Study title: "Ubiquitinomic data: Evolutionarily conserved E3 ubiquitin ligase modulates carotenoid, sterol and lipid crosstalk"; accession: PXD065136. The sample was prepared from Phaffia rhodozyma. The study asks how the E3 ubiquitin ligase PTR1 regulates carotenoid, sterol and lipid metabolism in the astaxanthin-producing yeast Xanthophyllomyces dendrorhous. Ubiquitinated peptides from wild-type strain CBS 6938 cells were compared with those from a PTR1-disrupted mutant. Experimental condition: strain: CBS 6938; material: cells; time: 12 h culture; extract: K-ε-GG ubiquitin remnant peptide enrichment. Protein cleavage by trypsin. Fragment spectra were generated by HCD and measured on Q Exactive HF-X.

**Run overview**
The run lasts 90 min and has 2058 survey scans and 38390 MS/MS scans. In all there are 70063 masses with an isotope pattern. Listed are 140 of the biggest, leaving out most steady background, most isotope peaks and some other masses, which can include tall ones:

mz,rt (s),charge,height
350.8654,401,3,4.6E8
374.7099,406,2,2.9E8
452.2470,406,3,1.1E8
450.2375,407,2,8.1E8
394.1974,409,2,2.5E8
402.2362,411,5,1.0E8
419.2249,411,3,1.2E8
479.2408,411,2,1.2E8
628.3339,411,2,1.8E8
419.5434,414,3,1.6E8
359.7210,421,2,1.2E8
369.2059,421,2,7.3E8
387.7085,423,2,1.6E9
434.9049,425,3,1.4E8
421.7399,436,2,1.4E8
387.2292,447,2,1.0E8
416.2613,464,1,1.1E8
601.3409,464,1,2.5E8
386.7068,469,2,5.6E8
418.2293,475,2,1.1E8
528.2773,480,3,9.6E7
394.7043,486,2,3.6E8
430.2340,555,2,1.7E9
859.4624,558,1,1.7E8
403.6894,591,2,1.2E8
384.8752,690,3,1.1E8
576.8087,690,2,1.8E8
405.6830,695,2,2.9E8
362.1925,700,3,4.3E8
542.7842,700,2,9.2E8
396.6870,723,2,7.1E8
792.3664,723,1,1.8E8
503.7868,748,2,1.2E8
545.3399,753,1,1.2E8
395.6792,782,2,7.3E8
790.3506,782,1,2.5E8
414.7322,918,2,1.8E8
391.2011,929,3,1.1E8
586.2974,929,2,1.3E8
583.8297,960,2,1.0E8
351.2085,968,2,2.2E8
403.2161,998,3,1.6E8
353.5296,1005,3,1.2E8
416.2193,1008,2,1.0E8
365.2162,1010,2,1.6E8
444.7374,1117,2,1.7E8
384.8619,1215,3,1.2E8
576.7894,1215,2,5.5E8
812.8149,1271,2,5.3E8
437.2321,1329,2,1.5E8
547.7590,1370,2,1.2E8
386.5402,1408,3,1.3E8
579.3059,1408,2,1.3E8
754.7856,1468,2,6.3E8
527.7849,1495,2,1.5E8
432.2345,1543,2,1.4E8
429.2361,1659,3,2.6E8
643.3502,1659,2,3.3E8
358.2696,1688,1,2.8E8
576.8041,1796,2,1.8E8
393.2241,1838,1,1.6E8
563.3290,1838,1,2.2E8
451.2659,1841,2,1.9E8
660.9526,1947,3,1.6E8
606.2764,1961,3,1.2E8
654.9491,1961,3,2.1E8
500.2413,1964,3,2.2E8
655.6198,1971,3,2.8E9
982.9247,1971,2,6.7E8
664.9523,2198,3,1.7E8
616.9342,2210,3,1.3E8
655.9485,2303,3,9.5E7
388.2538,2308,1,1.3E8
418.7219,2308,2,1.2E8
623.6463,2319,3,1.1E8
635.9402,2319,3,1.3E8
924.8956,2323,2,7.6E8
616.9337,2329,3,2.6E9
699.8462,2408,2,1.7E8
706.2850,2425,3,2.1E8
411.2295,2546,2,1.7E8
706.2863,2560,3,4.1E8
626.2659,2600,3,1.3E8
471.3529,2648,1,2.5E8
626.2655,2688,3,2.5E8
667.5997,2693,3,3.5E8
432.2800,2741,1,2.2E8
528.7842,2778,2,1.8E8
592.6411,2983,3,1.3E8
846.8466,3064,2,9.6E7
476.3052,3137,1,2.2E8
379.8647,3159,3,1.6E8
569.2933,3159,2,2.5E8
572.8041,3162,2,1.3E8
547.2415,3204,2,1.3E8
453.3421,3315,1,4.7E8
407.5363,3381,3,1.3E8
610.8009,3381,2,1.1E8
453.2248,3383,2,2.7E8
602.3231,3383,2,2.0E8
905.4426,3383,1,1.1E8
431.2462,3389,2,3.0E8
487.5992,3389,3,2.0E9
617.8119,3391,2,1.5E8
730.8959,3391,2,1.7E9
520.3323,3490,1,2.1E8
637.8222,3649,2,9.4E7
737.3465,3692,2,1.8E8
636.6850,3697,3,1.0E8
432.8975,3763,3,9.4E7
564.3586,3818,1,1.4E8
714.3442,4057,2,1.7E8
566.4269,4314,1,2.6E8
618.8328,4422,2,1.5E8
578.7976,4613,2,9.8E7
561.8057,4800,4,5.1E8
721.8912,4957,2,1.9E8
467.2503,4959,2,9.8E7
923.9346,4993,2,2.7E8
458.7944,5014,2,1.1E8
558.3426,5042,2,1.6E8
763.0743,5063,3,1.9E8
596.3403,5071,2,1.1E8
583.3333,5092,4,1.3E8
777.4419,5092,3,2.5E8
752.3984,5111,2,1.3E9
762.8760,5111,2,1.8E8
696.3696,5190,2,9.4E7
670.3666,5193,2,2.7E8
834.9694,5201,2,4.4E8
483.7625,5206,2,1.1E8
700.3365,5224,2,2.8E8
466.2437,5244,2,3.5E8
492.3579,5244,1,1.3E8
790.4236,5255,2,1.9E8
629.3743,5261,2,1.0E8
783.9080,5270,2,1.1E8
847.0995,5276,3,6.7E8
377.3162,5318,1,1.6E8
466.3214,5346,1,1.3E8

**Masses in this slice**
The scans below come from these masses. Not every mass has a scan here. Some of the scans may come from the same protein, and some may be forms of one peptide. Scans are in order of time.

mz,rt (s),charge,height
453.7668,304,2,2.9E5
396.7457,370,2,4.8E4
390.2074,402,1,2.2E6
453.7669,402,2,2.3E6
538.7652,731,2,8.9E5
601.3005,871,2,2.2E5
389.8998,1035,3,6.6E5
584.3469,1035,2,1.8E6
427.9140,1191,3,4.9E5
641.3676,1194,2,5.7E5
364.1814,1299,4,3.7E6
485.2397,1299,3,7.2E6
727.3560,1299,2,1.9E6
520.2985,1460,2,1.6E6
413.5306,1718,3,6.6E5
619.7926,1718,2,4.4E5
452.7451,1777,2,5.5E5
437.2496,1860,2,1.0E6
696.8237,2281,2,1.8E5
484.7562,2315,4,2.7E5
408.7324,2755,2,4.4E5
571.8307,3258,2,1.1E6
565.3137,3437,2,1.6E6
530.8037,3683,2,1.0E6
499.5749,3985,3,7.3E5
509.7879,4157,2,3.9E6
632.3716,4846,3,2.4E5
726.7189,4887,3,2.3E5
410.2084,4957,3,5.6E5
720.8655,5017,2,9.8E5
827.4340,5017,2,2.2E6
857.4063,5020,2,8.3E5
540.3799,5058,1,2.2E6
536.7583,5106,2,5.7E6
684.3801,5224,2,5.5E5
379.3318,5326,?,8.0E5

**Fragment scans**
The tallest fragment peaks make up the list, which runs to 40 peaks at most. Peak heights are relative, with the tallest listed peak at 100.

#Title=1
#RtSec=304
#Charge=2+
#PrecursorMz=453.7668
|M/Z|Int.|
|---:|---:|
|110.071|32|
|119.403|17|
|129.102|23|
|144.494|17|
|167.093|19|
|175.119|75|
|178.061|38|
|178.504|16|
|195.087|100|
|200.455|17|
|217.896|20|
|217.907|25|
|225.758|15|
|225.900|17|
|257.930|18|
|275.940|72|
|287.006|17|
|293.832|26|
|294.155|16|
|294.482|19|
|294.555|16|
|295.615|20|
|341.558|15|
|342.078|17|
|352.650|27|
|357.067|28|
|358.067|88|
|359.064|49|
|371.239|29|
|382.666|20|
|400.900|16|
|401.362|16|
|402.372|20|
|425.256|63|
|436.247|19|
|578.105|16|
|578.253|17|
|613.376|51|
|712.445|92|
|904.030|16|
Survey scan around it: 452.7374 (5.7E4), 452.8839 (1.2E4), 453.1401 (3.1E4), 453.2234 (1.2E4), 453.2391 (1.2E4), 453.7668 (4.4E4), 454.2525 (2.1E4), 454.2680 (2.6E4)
Explained peaks: 175.119 (y1 +R), 371.239 (y3 +PV), 613.376 (y4 +K[+114.0429]), 712.445 (y5 +V), 425.256 (y6++ +H), 195.087 (b2 +GH), 294.155 (b3 +V), 167.093 (a2), 110.071 (imm(H))
Peptide candidates:
* GHVK[+114.0429]PVR: 99%

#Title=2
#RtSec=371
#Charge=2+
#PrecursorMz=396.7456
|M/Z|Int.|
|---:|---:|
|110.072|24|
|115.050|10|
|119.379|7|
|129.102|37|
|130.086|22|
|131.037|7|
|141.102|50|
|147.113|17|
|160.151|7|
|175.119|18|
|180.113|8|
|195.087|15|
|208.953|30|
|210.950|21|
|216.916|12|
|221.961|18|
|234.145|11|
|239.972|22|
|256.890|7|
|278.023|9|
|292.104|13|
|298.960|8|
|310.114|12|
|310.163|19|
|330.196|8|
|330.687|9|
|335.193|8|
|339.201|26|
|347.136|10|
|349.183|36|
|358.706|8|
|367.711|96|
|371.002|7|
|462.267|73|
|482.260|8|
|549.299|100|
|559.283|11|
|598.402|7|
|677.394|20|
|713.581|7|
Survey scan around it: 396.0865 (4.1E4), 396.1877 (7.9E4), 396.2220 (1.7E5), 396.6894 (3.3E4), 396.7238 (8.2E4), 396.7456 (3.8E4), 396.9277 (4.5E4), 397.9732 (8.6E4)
Relative to scan 1, the neutral mass is about 114.04 Da lighter. Recurring here: that scan's b2 and y1. Shifted by that mass: scan 1's y5 to 598.402.
Explained peaks: 175.119 (y1 +R), 598.402 (y5), 195.087 (b2 +GH), 110.072 (imm(H))
Peptide candidates:
* GHVKPVR: 75%

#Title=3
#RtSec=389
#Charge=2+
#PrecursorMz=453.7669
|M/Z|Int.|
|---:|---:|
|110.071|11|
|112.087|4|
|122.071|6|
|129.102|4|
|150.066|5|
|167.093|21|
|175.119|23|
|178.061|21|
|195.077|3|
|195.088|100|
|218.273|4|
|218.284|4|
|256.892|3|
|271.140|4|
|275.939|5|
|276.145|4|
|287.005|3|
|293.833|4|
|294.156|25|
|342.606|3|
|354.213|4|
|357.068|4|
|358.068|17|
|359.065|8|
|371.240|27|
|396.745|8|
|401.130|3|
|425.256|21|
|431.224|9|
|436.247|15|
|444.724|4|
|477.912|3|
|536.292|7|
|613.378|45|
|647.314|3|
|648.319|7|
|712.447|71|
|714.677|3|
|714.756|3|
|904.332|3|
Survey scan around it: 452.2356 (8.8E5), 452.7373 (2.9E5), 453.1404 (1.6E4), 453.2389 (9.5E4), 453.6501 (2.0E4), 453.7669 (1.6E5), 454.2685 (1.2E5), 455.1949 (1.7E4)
Same precursor as scan 1. Shared peaks include scan 1's b2, b3, y1, y3, y4, y5 and y6++.
Explained peaks: 175.119 (y1 +R), 371.240 (y3 +PV), 613.378 (y4 +K[+114.0429]), 712.447 (y5 +V), 425.256 (y6++ +H), 195.088 (b2 +GH), 294.156 (b3 +V), 536.292 (b4 +K[+114.0429]), 354.213 (y3-NH3), 276.145 (b3-H2O), 167.093 (a2), 110.071 (imm(H)), 112.087 (imm(R-NH3))
Peptide candidates:
* GHVK[+114.0429]PVR: 99%

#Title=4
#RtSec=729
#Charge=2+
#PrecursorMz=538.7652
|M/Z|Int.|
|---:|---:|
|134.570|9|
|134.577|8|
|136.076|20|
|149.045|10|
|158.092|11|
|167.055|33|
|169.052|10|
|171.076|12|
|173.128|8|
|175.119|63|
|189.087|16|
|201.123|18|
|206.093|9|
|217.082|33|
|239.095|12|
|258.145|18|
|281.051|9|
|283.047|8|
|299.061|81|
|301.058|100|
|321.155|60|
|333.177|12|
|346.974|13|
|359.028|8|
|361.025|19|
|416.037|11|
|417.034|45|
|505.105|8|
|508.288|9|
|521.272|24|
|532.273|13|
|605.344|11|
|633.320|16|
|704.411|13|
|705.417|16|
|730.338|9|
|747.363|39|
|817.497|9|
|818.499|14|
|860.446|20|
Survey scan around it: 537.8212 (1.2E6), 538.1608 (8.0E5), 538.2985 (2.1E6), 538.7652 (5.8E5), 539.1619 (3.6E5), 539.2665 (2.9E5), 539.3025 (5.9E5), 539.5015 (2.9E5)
Explained peaks: 333.177 (y3 +GEK), 532.273 (y5 +AQ), 633.320 (y6 +T), 747.363 (y7 +N), 860.446 (y8 +I), 217.082 (b2 +TD), 258.145 (y2-H2O), 730.338 (y7-NH3), 189.087 (a2)
Peptide candidates:
* TDINTAQGEK: 99%

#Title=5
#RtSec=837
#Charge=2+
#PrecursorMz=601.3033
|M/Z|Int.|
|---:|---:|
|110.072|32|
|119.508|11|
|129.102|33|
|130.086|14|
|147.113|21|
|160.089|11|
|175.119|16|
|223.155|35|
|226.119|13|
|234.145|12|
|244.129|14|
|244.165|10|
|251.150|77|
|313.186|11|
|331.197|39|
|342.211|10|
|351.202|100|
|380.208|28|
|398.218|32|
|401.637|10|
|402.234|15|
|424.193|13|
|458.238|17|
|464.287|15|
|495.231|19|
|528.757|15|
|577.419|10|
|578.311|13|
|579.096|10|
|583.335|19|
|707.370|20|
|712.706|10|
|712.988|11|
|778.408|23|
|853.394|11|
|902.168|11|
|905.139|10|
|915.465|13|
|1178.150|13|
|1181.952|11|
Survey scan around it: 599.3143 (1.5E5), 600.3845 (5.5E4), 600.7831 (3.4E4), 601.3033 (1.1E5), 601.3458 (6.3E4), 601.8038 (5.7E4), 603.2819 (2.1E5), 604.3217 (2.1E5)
Explained peaks: 147.113 (y1 +K), 234.145 (y2 +S), 331.197 (y3 +P), 402.234 (y4 +A), 707.370 (y7 +FGT), 778.408 (y8 +A), 915.465 (y9 +H), 458.238 (y9++), 424.193 (b4), 495.231 (b5 +A), 129.102 (y1-H2O), 130.086 (y1-NH3), 313.186 (y3-H2O), 853.394 (b9-H2O), 110.072 (imm(H))
Peptide candidates:
* SAQHAFGTAPSK: 99%

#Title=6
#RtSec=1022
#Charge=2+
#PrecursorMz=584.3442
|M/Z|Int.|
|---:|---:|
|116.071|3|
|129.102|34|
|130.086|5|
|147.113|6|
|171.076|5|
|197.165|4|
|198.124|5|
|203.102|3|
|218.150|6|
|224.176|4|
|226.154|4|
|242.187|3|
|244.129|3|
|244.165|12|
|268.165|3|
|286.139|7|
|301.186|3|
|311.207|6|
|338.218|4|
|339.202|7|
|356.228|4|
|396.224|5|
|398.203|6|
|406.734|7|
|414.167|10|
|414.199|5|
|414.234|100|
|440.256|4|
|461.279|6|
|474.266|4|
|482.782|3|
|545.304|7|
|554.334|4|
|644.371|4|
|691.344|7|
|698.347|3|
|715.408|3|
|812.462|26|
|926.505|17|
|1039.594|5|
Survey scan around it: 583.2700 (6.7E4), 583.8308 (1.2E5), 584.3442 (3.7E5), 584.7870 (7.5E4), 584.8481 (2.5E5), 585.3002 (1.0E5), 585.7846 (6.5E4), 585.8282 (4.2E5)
Explained peaks: 147.113 (y1 +K), 218.150 (y2 +A), 474.266 (y5 +NAA), 545.304 (y6 +A), 644.371 (y7 +V), 715.408 (y8 +A), 812.462 (y9 +P), 406.734 (y9++), 926.505 (y10 +N), 1039.594 (y11 +I), 242.187 (b2 +KI), 356.228 (b3 +N), 440.256 (b9++), 129.102 (y1-H2O), 130.086 (y1-NH3), 224.176 (b2-H2O), 338.218 (b3-H2O), 339.202 (b3-NH3), 396.224 (b8-NH3++), 268.165 (internal-PAV)
Peptide candidates:
* KINPAVANAAAK: 99%

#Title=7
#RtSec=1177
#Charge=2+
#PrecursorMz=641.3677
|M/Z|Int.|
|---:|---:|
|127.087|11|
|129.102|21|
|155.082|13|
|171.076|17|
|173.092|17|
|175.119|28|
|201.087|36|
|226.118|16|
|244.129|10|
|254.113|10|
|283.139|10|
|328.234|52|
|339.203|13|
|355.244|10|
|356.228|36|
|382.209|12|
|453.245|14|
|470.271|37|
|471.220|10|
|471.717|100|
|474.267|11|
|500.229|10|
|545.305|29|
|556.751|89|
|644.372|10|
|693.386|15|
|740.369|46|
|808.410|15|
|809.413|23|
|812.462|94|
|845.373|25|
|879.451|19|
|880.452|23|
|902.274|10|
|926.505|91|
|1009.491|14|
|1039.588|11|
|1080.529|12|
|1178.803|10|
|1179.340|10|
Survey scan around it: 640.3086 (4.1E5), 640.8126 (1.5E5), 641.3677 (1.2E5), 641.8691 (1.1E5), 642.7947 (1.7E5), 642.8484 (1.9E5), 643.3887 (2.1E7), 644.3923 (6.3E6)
Against scan 6, the neutral mass is about 114.05 Da heavier. Shared peaks include that scan's y5, y6, y7, y9, y10 and y11. Shifted by that mass: scan 6's b2 to 356.228, b3 to 470.271.
Explained peaks: 474.267 (y5), 545.305 (y6 +A), 644.372 (y7 +V), 812.462 (y9 +PA), 926.505 (y10 +N), 1039.588 (y11 +I), 356.228 (b2 +K[+114.0429]I), 470.271 (b3 +N), 129.102 (y1-H2O), 339.203 (b2-NH3), 453.245 (b3-NH3), 328.234 (a2), 283.139 (internal-NPA), 382.209 (internal-NPAV)
Peptide candidates:
* K[+114.0429]INPAVANAAAK: 99%

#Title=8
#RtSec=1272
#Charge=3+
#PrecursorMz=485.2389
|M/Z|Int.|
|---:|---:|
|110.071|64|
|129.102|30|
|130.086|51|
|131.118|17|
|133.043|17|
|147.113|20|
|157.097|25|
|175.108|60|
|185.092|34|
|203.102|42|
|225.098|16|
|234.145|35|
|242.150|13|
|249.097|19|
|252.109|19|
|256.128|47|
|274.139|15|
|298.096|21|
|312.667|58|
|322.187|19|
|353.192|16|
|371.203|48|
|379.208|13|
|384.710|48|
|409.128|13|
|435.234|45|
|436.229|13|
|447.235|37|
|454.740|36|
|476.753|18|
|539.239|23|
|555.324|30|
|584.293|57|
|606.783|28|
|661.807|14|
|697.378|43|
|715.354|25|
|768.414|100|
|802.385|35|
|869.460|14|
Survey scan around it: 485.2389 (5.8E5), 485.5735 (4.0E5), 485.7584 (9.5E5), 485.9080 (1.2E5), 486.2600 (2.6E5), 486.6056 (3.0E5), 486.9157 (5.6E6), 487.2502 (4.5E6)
Explained peaks: 147.113 (y1 +K), 234.145 (y2 +S), 371.203 (y3 +H), 555.324 (y5 +AI), 715.354 (y6 +C[+57.0215]), 802.385 (y7 +S), 606.783 (y10++ +HC[+57.0215]I), 242.150 (b2 +IQ), 379.208 (b3 +H), 539.239 (b4 +C[+57.0215]), 129.102 (y1-H2O), 130.086 (y1-NH3), 353.192 (y3-H2O), 661.807 (y11-H2O++), 322.187 (internal-AIH), 110.071 (imm(H)), 133.043 (imm(C(cam)))
Peptide candidates:
* IQHC[+57.0215]ISC[+57.0215]AIHSK: 99%
Likely interfering peptide: TTALHNWK/2 at m/z 485.76, with 203.102 (b2), 274.139 (b3), 447.235 (y3), 584.293 (y4), 697.378 (y5), 768.414 (y6), 869.460 (y7)

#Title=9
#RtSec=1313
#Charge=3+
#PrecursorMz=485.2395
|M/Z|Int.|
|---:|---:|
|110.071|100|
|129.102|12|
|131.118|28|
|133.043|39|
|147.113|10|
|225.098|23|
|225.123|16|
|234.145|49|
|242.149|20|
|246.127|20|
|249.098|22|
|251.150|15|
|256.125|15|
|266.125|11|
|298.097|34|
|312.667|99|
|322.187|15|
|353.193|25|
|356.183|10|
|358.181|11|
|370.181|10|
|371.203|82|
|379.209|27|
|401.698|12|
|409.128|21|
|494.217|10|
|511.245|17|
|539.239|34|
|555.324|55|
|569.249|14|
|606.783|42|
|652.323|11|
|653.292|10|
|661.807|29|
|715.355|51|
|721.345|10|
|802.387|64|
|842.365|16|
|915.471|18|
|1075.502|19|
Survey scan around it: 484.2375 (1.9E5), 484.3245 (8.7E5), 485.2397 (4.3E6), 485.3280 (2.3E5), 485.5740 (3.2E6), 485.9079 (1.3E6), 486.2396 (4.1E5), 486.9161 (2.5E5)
Same precursor as scan 8. Recurring here: that scan's b4, y1, y2, y3, y5, y6, y7 and y10++.
Explained peaks: 147.113 (y1 +K), 234.145 (y2 +S), 371.203 (y3 +H), 555.324 (y5 +AI), 715.355 (y6 +C[+57.0215]), 358.181 (y6++), 802.387 (y7 +S), 401.698 (y7++), 915.471 (y8 +I), 1075.502 (y9 +C[+57.0215]), 606.783 (y10++ +H), 242.149 (b2 +IQ), 379.209 (b3 +H), 539.239 (b4 +C[+57.0215]), 652.323 (b5 +I), 370.181 (b6++ +S), 129.102 (y1-H2O), 353.193 (y3-H2O), 661.807 (y11-H2O++), 225.123 (b2-NH3), 721.345 (b6-H2O), 511.245 (a4), 225.098 (internal-HS), 251.150 (internal-IH), 266.125 (internal-QH), 298.097 (internal-HC[+57.0215]), 322.187 (internal-AIH), 110.071 (imm(H)), 133.043 (imm(C(cam)))
Peptide candidates:
* IQHC[+57.0215]ISC[+57.0215]AIHSK: 99%

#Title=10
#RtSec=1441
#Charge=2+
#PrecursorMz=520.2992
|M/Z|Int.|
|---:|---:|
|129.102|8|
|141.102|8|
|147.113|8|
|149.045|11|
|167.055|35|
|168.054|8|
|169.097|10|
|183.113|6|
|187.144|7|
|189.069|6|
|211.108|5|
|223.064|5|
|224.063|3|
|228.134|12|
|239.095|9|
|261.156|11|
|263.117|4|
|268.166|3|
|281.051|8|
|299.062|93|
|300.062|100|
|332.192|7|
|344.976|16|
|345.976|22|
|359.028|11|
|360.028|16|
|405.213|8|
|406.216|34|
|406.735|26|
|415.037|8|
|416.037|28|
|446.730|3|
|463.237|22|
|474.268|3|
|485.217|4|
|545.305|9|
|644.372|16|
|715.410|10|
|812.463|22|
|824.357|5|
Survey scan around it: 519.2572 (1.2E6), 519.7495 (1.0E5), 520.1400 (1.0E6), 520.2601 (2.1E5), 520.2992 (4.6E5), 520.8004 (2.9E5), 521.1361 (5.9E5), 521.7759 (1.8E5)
Against scan 6, the neutral mass is about 128.09 Da lighter. Recurring here: scan 6's y1, y5, y6, y7, y8, y9 and y9++. Moved by the same mass: scan 6's b3 to 228.134 (b2 here).
Explained peaks: 147.113 (y1 +K), 474.268 (y5), 545.305 (y6 +A), 644.372 (y7 +V), 715.410 (y8 +A), 812.463 (y9 +P), 406.735 (y9++), 228.134 (b2 +IN), 129.102 (y1-H2O), 211.108 (b2-NH3)
Peptide candidates:
* INPAVANAAAK: 99%

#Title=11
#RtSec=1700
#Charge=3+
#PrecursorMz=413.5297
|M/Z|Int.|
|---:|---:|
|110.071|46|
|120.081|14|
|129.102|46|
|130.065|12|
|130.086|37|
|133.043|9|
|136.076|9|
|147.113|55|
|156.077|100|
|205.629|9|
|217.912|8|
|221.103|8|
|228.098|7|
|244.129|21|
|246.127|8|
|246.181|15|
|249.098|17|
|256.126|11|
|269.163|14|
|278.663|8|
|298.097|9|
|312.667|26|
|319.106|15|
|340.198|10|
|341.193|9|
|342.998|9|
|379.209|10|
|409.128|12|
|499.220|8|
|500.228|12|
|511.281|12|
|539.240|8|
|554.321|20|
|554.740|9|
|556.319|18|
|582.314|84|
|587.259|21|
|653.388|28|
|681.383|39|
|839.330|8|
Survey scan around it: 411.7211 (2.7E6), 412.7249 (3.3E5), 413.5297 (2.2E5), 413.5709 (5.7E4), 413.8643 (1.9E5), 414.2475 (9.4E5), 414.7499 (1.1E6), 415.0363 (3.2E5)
Relative to scan 8, this peptide measures about 215.13 Da lighter. Shared peaks include that scan's b3 and b4. Moved by the same mass, divided by the ion's charge: scan 8's y3 to 156.077 (y1 here), y5 to 340.198 (y3 here), y6 to 500.228 (y4 here), y7 to 587.259 (y5 here), y10++ to 499.220 (y8++ here).
Explained peaks: 156.077 (y1 +H), 269.163 (y2 +I), 340.198 (y3 +A), 500.228 (y4 +C[+57.0215]), 587.259 (y5 +S), 499.220 (y8++ +HC[+57.0215]I), 379.209 (b3 +IQH), 539.240 (b4 +C[+57.0215]), 554.740 (y9-NH3++), 319.106 (internal-SC[+57.0215]A), 110.071 (imm(H)), 133.043 (imm(C(cam)))
Peptide candidates:
* IQHC[+57.0215]ISC[+57.0215]AIH: 99%

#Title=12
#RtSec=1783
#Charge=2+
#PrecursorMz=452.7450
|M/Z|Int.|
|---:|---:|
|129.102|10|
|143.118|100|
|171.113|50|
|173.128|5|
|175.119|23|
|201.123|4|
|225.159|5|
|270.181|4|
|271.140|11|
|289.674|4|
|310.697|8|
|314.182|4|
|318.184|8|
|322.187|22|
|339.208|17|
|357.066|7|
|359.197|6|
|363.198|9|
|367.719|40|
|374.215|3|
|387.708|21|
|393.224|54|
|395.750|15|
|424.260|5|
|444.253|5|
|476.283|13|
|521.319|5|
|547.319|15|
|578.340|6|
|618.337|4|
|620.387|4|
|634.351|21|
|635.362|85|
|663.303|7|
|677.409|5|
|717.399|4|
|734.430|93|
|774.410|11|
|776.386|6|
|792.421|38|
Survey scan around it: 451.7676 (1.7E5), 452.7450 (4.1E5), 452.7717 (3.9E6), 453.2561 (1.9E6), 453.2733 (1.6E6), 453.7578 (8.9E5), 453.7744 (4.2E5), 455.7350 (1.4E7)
Explained peaks: 175.119 (y1 +R), 663.303 (y5), 776.386 (y6 +L), 225.159 (b2-NH3), 374.215 (a3)
Peptide candidates:
* KLC[+57.0215]WAAR: 65%
Likely interfering peptide: IGTSALTSR/2 at m/z 453.26, with 171.113 (b2), 363.198 (y3), 476.283 (y4), 547.319 (y5), 634.351 (y6), 792.421 (y8)

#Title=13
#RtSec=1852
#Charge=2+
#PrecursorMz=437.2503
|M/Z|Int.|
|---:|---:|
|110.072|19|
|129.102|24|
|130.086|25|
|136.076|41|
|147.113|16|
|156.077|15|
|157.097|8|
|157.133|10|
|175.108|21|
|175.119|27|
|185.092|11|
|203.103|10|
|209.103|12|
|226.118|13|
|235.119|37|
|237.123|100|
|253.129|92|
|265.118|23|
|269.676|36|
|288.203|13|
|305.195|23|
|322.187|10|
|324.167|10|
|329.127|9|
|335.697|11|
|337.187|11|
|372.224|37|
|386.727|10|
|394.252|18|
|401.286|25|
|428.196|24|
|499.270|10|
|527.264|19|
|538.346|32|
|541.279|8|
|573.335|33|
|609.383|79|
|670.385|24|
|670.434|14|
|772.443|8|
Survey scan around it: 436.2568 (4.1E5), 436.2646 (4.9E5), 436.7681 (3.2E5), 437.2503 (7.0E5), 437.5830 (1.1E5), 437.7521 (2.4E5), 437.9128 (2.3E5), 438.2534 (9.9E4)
Explained peaks: 175.119 (y1 +R), 288.203 (y2 +L), 401.286 (y3 +L), 538.346 (y4 +H), 269.676 (y4++), 609.383 (y5 +A), 305.195 (y5++), 772.443 (y6 +Y), 386.727 (y6++), 265.118 (b2 +TY), 237.123 (a2), 209.103 (internal-AH), 322.187 (internal-AHL), 110.072 (imm(H)), 136.076 (imm(Y))
Peptide candidates:
* TYAHLLR: 99%

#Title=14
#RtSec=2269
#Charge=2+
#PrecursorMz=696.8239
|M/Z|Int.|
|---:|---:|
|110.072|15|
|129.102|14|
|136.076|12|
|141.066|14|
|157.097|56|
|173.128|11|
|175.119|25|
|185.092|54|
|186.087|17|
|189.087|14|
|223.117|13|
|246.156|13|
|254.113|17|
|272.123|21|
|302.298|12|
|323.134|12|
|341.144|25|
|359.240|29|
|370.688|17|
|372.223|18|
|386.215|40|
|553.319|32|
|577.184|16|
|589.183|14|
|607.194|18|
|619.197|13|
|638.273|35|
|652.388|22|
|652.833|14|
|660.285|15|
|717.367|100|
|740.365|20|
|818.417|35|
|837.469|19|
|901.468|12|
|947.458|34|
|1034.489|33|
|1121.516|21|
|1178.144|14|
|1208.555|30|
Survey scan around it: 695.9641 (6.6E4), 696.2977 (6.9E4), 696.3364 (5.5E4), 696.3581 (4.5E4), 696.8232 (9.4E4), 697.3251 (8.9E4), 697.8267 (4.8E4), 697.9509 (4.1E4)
Explained peaks: 175.119 (y1 +R), 386.215 (y3 +PN), 717.367 (y6 +PSF), 818.417 (y7 +T), 947.458 (y8 +E), 1034.489 (y9 +S), 1121.516 (y10 +S), 1208.555 (y11 +S), 185.092 (b2 +SP), 272.123 (b3 +S), 254.113 (b3-H2O), 341.144 (b4-H2O), 157.097 (a2)
Peptide candidates:
* SPSSSETPSFPNR: 99%

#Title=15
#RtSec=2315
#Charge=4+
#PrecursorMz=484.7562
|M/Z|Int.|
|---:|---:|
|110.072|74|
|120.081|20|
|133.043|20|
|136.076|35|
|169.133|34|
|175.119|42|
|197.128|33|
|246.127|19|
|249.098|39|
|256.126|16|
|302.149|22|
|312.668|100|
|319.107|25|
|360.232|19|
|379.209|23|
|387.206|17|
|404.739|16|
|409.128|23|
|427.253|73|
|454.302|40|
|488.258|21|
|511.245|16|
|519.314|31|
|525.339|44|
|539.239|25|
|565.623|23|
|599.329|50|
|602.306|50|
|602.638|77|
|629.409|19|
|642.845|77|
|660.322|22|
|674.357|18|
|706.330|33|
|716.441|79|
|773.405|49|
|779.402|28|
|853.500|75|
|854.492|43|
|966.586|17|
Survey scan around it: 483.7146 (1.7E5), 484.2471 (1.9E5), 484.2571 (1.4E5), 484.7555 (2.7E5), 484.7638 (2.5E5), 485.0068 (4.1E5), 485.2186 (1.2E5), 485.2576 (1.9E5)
Against scan 9, this peptide measures about 482.30 Da heavier. The peaks in common include scan 9's b3 and b4. Moved by the same mass, divided by the ion's charge: that scan's y1 to 629.409 (y4 here), y2 to 716.441 (y5 here), y3 to 853.500 (y6 here), y6++ to 599.329 (y9++ here), y7++ to 642.845 (y10++ here).
Explained peaks: 175.119 (y1 +R), 629.409 (y4 +K[+114.0429]IV), 716.441 (y5 +S), 853.500 (y6 +H), 427.253 (y6++), 966.586 (y7 +I), 519.314 (y8++ +A), 599.329 (y9++ +C[+57.0215]), 642.845 (y10++ +S), 779.402 (y12++ +C[+57.0215]I), 565.623 (y13+++ +H), 379.209 (b3 +IQH), 539.239 (b4 +C[+57.0215]), 511.245 (a4), 319.107 (internal-SC[+57.0215]A), 110.072 (imm(H)), 133.043 (imm(C(cam)))
Peptide candidates:
* IQHC[+57.0215]ISC[+57.0215]AIHSK[+114.0429]IVR: 99%

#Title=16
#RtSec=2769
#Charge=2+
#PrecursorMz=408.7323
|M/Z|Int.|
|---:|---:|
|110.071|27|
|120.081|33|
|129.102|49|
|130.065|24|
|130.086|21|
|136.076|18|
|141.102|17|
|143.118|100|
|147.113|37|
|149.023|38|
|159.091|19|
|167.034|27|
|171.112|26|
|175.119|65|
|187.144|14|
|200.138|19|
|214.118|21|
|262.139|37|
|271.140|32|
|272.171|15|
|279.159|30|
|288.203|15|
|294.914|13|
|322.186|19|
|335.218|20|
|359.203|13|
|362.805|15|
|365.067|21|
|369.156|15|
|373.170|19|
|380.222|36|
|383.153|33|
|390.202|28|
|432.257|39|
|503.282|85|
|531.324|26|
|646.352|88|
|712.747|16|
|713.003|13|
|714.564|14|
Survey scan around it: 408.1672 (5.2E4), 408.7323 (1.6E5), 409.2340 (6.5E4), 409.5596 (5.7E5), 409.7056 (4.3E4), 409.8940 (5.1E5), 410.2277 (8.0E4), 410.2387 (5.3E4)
Explained peaks: 175.119 (y1 +R), 288.203 (y2 +L), 432.257 (y4 +SG), 531.324 (y5 +V), 646.352 (y6 +D), 380.222 (y7++ +I), 171.112 (b2 +GI), 143.118 (a2)
Peptide candidates:
* GIDVSGLR: 99%

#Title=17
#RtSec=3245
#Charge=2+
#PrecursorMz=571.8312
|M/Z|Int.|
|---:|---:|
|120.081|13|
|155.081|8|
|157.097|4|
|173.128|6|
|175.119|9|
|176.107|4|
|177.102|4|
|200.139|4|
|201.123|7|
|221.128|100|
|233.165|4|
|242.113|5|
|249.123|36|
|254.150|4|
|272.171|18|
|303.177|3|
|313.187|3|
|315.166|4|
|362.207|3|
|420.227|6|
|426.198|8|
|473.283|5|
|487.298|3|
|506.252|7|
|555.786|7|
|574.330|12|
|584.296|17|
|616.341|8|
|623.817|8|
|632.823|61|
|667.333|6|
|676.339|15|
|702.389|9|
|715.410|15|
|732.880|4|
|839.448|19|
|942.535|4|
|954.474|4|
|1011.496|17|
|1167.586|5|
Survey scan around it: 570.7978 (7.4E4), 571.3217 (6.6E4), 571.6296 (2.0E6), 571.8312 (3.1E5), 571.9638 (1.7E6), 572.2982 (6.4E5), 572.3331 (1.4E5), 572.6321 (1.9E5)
Explained peaks: 175.119 (y1 +R), 487.298 (y5), 616.341 (y6 +E), 715.410 (y7 +V), 942.535 (y9 +NI), 201.123 (b2 +VT), 315.166 (b3 +N), 173.128 (a2)
Peptide candidates:
* VTNIVEAAAVR: 90%
Likely interfering peptide: TFLSPGVGDHQTGLQR/3 at m/z 571.63, with 249.123 (b2), 303.177 (y2), 362.207 (b3), 473.283 (y4), 574.330 (y5), 702.389 (y6), 839.448 (y7), 954.474 (y8), 1011.496 (y9), 1167.586 (y11)

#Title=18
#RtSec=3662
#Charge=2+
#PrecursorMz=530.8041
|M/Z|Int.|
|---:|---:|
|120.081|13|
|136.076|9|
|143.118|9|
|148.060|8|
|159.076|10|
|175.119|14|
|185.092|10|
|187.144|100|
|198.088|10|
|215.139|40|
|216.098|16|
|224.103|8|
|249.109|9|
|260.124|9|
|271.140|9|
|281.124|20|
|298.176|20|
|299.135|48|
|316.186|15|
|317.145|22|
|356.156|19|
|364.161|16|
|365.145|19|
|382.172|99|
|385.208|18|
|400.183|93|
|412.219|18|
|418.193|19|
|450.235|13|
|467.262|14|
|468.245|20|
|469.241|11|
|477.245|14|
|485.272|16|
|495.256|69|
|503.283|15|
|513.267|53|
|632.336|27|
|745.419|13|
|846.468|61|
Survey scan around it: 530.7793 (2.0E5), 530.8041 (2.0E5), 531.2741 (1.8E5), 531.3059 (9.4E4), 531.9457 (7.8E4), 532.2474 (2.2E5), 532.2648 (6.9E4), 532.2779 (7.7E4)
Explained peaks: 175.119 (y1 +R), 632.336 (y5), 745.419 (y6 +L), 846.468 (y7 +T), 215.139 (b2 +TI), 316.186 (b3 +T), 298.176 (b3-H2O), 187.144 (a2)
Peptide candidates:
* TITLSELQR: 99%

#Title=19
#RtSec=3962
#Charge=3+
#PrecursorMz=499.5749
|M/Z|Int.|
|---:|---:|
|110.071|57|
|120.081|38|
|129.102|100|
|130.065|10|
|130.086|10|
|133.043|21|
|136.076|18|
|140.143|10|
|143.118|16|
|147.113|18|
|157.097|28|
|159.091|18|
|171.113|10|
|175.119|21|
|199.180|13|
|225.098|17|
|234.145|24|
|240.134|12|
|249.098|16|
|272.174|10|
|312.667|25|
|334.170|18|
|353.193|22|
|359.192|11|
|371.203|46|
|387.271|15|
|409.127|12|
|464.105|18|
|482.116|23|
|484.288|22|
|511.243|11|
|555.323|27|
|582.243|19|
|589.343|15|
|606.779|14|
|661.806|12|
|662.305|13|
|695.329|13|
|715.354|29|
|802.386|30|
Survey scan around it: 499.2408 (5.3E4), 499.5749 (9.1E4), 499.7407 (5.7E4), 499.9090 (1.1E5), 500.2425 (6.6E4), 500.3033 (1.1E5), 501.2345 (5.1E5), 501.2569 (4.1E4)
Against scan 9, the neutral mass is about 43.01 Da heavier. The peaks in common include that scan's y1, y2, y3, y5, y6, y7 and y10++. Shifted by that mass: scan 9's b4 to 582.243, b5 to 695.329.
Explained peaks: 147.113 (y1 +K), 234.145 (y2 +S), 371.203 (y3 +H), 484.288 (y4 +I), 555.323 (y5 +A), 715.354 (y6 +C[+57.0215]), 802.386 (y7 +S), 606.779 (y10++ +HC[+57.0215]I), 157.097 (b1 +[+43.0058]-I), 582.243 (b4 +QHC[+57.0215]), 695.329 (b5 +I), 130.086 (y1-NH3), 353.193 (y3-H2O), 661.806 (y11-H2O++), 662.305 (y11-NH3++), 129.102 (a1), 225.098 (internal-HS), 110.071 (imm(H)), 133.043 (imm(C(cam)))
Peptide candidates:
* [+43.0058]-IQHC[+57.0215]ISC[+57.0215]AIHSK: 90%

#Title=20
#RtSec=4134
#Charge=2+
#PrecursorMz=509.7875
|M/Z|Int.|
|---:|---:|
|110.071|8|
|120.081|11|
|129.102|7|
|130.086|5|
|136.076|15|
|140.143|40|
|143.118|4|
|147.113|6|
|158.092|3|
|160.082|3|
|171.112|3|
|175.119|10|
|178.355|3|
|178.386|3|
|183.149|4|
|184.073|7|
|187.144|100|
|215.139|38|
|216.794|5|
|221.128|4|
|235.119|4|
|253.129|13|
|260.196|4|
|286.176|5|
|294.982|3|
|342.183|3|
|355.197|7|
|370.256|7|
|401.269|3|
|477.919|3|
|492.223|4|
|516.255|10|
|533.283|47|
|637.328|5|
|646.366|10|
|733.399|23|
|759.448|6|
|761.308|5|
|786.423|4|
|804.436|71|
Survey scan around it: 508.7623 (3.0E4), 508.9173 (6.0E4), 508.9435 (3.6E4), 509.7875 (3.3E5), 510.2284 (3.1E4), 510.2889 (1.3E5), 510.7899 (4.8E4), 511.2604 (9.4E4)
Explained peaks: 175.119 (y1 +R), 533.283 (y4 +PNF), 646.366 (y5 +I), 733.399 (y6 +S), 804.436 (y7 +A), 215.139 (b2 +TL), 286.176 (b3 +A), 158.092 (y1-NH3), 516.255 (y4-NH3), 786.423 (y7-H2O), 355.197 (b4-H2O), 187.144 (a2), 120.081 (imm(F))
Peptide candidates:
* TLASIPNFR: 99%

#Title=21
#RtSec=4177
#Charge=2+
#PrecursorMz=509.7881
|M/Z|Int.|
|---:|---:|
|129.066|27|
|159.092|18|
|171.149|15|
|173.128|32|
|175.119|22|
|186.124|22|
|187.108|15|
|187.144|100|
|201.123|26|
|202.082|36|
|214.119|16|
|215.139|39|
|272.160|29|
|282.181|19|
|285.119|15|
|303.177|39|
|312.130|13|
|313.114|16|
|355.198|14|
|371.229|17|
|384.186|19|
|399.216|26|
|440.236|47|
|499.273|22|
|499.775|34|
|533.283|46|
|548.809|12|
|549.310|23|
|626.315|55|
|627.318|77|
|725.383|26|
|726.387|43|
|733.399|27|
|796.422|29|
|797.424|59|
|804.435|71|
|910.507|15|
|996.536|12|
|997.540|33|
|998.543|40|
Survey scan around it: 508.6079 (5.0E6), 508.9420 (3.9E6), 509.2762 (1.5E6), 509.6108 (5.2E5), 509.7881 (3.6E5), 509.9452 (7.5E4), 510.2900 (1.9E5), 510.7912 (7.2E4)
The same precursor as scan 20. Shared peaks include scan 20's b2, y1, y4, y6 and y7.
Explained peaks: 175.119 (y1 +R), 533.283 (y4 +PNF), 733.399 (y6 +SI), 804.435 (y7 +A), 215.139 (b2 +TL), 355.198 (b4-H2O), 187.144 (a2), 272.160 (internal-LAS)
Peptide candidates:
* TLASIPNFR: 99%
Likely interfering peptide: AGSNVVSLAVWHGAR/3 at m/z 508.61, with 129.066 (b2), 303.177 (y3), 440.236 (y4), 626.315 (y5), 725.383 (y6), 796.422 (y7), 996.536 (y9)

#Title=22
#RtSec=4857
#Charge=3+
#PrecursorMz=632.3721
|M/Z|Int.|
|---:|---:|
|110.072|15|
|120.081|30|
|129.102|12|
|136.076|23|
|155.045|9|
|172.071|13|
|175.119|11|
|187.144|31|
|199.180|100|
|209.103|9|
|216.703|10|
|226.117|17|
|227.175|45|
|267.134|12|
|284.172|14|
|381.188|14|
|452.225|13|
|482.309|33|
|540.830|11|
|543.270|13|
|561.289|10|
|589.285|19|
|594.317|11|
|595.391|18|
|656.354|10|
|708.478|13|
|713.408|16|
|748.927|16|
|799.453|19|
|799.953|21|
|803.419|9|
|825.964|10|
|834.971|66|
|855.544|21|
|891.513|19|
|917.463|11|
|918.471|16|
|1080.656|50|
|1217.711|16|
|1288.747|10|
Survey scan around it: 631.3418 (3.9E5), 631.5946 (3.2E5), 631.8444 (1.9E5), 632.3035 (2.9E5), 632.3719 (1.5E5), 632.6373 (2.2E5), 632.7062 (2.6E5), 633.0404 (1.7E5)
Explained peaks: 175.119 (y1 +R), 482.309 (y4 +PLP), 595.391 (y5 +L), 708.478 (y6 +I), 855.544 (y7 +F), 1080.656 (y9 +PQ), 540.830 (y9++), 1217.711 (y10 +H), 1288.747 (y11 +A), 713.408 (y12++ +H), 748.927 (y13++ +A), 799.453 (y14++ +T), 834.971 (y15++ +A), 891.513 (y16++ +L), 227.175 (b2 +IL), 594.317 (b11++), 825.964 (y15-H2O++), 199.180 (a2), 209.103 (internal-AH), 226.117 (internal-PQ), 381.188 (internal-ATAH), 110.072 (imm(H)), 120.081 (imm(F)), 799.953 (y14++ isotope)
Peptide candidates:
* ILATAHAHPQFILPLPR: 99%

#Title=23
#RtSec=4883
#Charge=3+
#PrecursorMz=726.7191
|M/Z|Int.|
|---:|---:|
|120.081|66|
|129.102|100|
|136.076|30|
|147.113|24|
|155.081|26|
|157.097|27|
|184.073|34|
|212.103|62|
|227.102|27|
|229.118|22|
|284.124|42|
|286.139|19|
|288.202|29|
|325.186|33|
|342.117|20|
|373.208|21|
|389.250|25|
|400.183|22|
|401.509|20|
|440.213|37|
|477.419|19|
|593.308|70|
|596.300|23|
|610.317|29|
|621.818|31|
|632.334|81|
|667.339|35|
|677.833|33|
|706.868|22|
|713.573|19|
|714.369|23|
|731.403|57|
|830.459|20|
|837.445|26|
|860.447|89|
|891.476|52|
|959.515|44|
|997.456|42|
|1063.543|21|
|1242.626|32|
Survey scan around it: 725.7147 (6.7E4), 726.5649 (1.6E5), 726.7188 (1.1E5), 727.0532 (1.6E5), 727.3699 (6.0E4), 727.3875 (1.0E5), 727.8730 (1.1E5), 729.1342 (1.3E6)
Explained peaks: 147.113 (y1 +K), 389.250 (y2 +K[+114.0429]), 632.334 (y4 +NE), 731.403 (y5 +V), 860.447 (y6 +E), 959.515 (y7 +V), 593.308 (y9++ +PE), 1242.626 (y10 +G), 621.818 (y10++), 706.868 (y12++ +GL), 157.097 (b2 +GV), 596.300 (b6), 714.369 (y5-NH3), 129.102 (a2), 155.081 (internal-GP), 212.103 (internal-PN), 227.102 (internal-PE), 229.118 (internal-ID), 284.124 (internal-GPE), 286.139 (internal-IDG), 325.186 (internal-PNI), 400.183 (internal-NIDG), 440.213 (internal-PNID), 610.317 (internal-PNIDGI)
Peptide candidates:
* GVPNIDGIGLGPEVEVNEK[+114.0429]K: 98%

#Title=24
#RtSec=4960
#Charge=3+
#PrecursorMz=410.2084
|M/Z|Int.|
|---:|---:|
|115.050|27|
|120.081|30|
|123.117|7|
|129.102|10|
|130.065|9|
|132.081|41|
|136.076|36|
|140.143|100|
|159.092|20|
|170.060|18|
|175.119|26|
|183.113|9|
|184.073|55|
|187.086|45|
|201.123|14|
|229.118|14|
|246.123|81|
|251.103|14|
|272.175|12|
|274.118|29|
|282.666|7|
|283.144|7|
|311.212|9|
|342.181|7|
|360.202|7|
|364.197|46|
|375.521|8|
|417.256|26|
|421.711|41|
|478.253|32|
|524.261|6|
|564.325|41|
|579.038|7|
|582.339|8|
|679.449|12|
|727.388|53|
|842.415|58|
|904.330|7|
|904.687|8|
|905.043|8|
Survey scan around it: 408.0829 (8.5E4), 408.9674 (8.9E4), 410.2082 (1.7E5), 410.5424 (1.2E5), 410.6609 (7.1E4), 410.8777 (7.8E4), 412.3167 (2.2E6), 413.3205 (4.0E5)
Explained peaks: 175.119 (y1 +R), 417.256 (y3 +NK), 564.325 (y4 +F), 282.666 (y4++), 727.388 (y5 +Y), 364.197 (y5++), 842.415 (y6 +D), 421.711 (y6++), 478.253 (y7++ +I), 274.118 (b2 +SW), 246.123 (a2), 201.123 (internal-ID-CO), 229.118 (internal-ID), 120.081 (imm(F)), 136.076 (imm(Y)), 159.092 (imm(W))
Peptide candidates:
* SWIDYFNKR: 99%

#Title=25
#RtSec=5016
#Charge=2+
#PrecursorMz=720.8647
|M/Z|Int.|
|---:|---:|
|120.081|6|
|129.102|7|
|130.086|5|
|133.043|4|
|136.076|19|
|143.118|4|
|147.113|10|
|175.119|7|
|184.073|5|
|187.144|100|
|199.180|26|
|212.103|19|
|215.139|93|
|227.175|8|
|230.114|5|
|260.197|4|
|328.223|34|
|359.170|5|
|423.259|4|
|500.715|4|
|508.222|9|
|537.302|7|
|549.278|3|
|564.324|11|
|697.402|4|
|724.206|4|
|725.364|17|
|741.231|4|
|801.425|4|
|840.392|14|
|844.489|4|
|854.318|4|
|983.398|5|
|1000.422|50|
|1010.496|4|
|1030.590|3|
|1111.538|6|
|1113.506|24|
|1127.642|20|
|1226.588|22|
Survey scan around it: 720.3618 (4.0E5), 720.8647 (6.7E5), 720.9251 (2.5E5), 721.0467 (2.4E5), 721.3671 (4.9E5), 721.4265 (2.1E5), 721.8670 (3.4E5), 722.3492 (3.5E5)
Explained peaks: 147.113 (y1 +K), 260.197 (y2 +I), 423.259 (y3 +Y), 537.302 (y4 +N), 725.364 (y6 +GM), 840.392 (y7 +D), 1000.422 (y8 +C[+57.0215]), 500.715 (y8++), 1113.506 (y9 +I), 1226.588 (y10 +L), 215.139 (b2 +TI), 328.223 (b3 +L), 129.102 (y1-H2O), 130.086 (y1-NH3), 983.398 (y8-NH3), 187.144 (a2), 199.180 (internal-IL-CO), 227.175 (internal-IL), 133.043 (imm(C(cam))), 136.076 (imm(Y))
Peptide candidates:
* TILIC[+57.0215]DGMNYIK: 99%

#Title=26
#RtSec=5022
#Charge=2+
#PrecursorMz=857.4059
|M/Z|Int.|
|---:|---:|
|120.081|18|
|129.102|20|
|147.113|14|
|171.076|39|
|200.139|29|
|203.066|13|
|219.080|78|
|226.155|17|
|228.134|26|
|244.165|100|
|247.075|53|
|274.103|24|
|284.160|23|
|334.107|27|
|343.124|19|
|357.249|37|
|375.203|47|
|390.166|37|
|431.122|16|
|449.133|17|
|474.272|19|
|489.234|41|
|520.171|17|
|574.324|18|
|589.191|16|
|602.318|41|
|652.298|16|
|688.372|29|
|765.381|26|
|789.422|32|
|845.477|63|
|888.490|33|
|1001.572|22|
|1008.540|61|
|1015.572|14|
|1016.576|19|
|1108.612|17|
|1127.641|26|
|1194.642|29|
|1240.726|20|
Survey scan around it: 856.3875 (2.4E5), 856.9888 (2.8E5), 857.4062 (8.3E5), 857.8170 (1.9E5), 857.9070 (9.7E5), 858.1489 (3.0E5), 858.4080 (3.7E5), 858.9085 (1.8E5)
Explained peaks: 147.113 (y1 +K), 244.165 (y2 +P), 357.249 (y3 +L), 845.477 (y7), 1008.540 (y8 +Y), 1194.642 (y10 +SV), 247.075 (b2 +DM), 334.107 (b3 +S), 449.133 (b4 +D), 520.171 (b5 +A), 129.102 (y1-H2O), 226.155 (y2-H2O), 431.122 (b4-H2O), 589.191 (b6-H2O), 219.080 (a2), 203.066 (internal-SD), 274.103 (internal-SDA), 390.166 (internal-YPE), 489.234 (internal-VYPE), 602.318 (internal-PEYVL)
Peptide candidates:
* DMSDASVYPEYVLPK: 99%

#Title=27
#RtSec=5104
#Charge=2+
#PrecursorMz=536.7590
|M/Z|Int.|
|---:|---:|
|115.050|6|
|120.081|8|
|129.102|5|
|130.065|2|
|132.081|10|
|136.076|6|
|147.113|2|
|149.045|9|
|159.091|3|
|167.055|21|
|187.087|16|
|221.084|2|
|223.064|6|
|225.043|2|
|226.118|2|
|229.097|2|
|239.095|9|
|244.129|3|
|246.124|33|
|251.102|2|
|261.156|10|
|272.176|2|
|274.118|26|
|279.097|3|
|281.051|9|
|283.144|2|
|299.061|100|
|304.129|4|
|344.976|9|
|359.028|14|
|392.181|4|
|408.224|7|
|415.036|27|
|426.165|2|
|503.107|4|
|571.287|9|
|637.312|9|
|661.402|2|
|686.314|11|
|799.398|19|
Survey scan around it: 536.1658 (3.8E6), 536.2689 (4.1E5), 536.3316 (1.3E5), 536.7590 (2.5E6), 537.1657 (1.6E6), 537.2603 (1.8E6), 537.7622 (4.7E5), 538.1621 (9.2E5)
Against scan 24, this peptide measures about 156.10 Da lighter. The peaks in common include that scan's b2. Moved by the same mass: scan 24's y3 to 261.156 (y2 here), y4 to 408.224 (y3 here), y5 to 571.287 (y4 here), y6 to 686.314 (y5 here).
Explained peaks: 147.113 (y1 +K), 261.156 (y2 +N), 408.224 (y3 +F), 571.287 (y4 +Y), 686.314 (y5 +D), 799.398 (y6 +I), 274.118 (b2 +SW), 129.102 (y1-H2O), 244.129 (y2-NH3), 246.124 (a2), 392.181 (internal-IDY), 426.165 (internal-DYF), 120.081 (imm(F)), 136.076 (imm(Y)), 159.091 (imm(W))
Peptide candidates:
* SWIDYFNK: 99%

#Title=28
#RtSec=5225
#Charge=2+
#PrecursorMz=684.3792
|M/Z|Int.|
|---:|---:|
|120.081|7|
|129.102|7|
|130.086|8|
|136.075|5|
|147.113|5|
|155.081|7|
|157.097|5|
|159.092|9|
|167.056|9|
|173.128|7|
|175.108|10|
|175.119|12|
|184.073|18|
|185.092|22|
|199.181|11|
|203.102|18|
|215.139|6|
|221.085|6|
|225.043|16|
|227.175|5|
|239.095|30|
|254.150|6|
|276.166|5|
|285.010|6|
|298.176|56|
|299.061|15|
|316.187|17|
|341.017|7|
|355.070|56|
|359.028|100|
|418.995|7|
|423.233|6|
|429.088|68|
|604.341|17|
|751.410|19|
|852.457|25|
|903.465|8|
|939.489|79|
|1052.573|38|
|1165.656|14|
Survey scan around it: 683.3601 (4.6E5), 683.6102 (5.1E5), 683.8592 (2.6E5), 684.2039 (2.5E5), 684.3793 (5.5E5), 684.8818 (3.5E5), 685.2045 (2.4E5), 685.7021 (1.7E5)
Explained peaks: 175.119 (y1 +R), 276.166 (y2 +T), 604.341 (y5 +SQL), 751.410 (y6 +F), 852.457 (y7 +T), 939.489 (y8 +S), 1052.573 (y9 +L), 1165.656 (y10 +L), 203.102 (b2 +TT), 316.187 (b3 +L), 185.092 (b2-H2O), 298.176 (b3-H2O), 175.108 (a2), 199.181 (internal-LL-CO), 215.139 (internal-TL), 227.175 (internal-LL), 120.081 (imm(F))
Peptide candidates:
* TTLLSTFSQLTR: 99%

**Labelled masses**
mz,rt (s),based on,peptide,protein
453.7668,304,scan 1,GHVK[+114.0429]PVR,40S ribosomal protein S26 (A0A0F7SNC7)
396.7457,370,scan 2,GHVKPVR (uncertain),"40S ribosomal protein S26 (A0A0F7SNC7), if the peptide is right"
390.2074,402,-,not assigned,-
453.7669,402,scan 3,GHVK[+114.0429]PVR,40S ribosomal protein S26 (A0A0F7SNC7)
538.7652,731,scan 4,TDINTAQGEK,Mitochondrial F1-ATPase assembly protein (A0A0F7SWS4)
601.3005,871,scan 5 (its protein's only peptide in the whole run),SAQHAFGTAPSK,Cell wall integrity protein scw1 (A0A0F7SH25) (rests on one peptide)
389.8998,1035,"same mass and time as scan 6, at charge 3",KINPAVANAAAK,40S ribosomal protein S26 (A0A0F7SNC7)
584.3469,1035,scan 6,KINPAVANAAAK,40S ribosomal protein S26 (A0A0F7SNC7)
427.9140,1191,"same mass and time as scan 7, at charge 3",K[+114.0429]INPAVANAAAK,40S ribosomal protein S26 (A0A0F7SNC7)
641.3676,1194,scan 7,K[+114.0429]INPAVANAAAK,40S ribosomal protein S26 (A0A0F7SNC7)
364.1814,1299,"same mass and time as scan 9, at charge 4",IQHC[+57.0215]ISC[+57.0215]AIHSK,40S ribosomal protein S26 (A0A0F7SNC7)
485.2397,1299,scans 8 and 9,IQHC[+57.0215]ISC[+57.0215]AIHSK,40S ribosomal protein S26 (A0A0F7SNC7)
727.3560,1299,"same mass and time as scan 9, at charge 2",IQHC[+57.0215]ISC[+57.0215]AIHSK,40S ribosomal protein S26 (A0A0F7SNC7)
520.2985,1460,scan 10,INPAVANAAAK,40S ribosomal protein S26 (A0A0F7SNC7)
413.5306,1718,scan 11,IQHC[+57.0215]ISC[+57.0215]AIH,40S ribosomal protein S26 (A0A0F7SNC7)
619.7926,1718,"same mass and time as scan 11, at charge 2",IQHC[+57.0215]ISC[+57.0215]AIH,40S ribosomal protein S26 (A0A0F7SNC7)
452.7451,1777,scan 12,KLC[+57.0215]WAAR (uncertain),"Cytochrome c oxidase, subunit VIb/COX12 (A0A0F7SQ68), if the peptide is right"
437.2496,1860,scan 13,TYAHLLR,Ypt/Rab-specific GTPase-activating protein GYP7 and related proteins (A0A0F7SVH8)
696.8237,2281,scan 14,SPSSSETPSFPNR,"Cytochrome c oxidase, subunit VIb/COX12 (A0A0F7SQ68)"
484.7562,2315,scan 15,IQHC[+57.0215]ISC[+57.0215]AIHSK[+114.0429]IVR,40S ribosomal protein S26 (A0A0F7SNC7)
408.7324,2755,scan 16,GIDVSGLR,"Cytochrome c oxidase, subunit VIb/COX12 (A0A0F7SQ68)"
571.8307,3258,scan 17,VTNIVEAAAVR,40S ribosomal protein S26 (A0A0F7SNC7)
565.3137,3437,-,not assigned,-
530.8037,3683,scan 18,TITLSELQR,RNA polymerase II elongator associated protein (A0A0F7SIY3)
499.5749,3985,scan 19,[+43.0058]-IQHC[+57.0215]ISC[+57.0215]AIHSK,40S ribosomal protein S26 (A0A0F7SNC7)
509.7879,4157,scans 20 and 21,TLASIPNFR,Mitochondrial F1-ATPase assembly protein (A0A0F7SWS4)
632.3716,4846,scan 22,ILATAHAHPQFILPLPR,Mitochondrial F1-ATPase assembly protein (A0A0F7SWS4)
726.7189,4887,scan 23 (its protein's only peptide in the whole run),GVPNIDGIGLGPEVEVNEK[+114.0429]K,Uncharacterized protein (A0A0F7SV08) (rests on one peptide)
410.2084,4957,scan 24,SWIDYFNKR,"Cytochrome c oxidase, subunit VIb/COX12 (A0A0F7SQ68)"
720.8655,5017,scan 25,TILIC[+57.0215]DGMNYIK,RNA polymerase II elongator associated protein (A0A0F7SIY3)
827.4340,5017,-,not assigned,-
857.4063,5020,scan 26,DMSDASVYPEYVLPK,40S ribosomal protein S26 (A0A0F7SNC7)
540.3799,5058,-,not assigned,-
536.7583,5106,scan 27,SWIDYFNK,"Cytochrome c oxidase, subunit VIb/COX12 (A0A0F7SQ68)"
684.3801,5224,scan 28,TTLLSTFSQLTR,Ypt/Rab-specific GTPase-activating protein GYP7 and related proteins (A0A0F7SVH8)
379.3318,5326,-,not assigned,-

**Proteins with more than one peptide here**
- Scans 1, 3, 6, 7, 8, 9, 10, 11, 15, 17, 19 and 26: 8 peptides of 40S ribosomal protein S26 (A0A0F7SNC7, Phaffia rhodozyma). These scans cover residues 50-56, 75-100, 105-119 and 147-158 of its 158 residues. Scan 2 may belong here too.
- Scans 4, 20, 21 and 22: 3 peptides of Mitochondrial F1-ATPase assembly protein (A0A0F7SWS4, Phaffia rhodozyma). These scans cover residues 37-45, 184-200 and 280-289 of its 353 residues.
- Scans 13 and 28: 2 peptides of Ypt/Rab-specific GTPase-activating protein GYP7 and related proteins (A0A0F7SVH8, Phaffia rhodozyma). These scans cover residues 193-199 and 266-277 of its 842 residues.
- Scans 14, 16, 24 and 27: 4 peptides of Cytochrome c oxidase, subunit VIb/COX12 (A0A0F7SQ68, Phaffia rhodozyma). These scans cover residues 2-14, 60-68 and 86-93 of its 107 residues. Scan 12 may belong here too.
- Scans 18 and 25: 2 peptides of RNA polymerase II elongator associated protein (A0A0F7SIY3, Phaffia rhodozyma). These scans cover residues 6-17 and 171-179 of its 230 residues.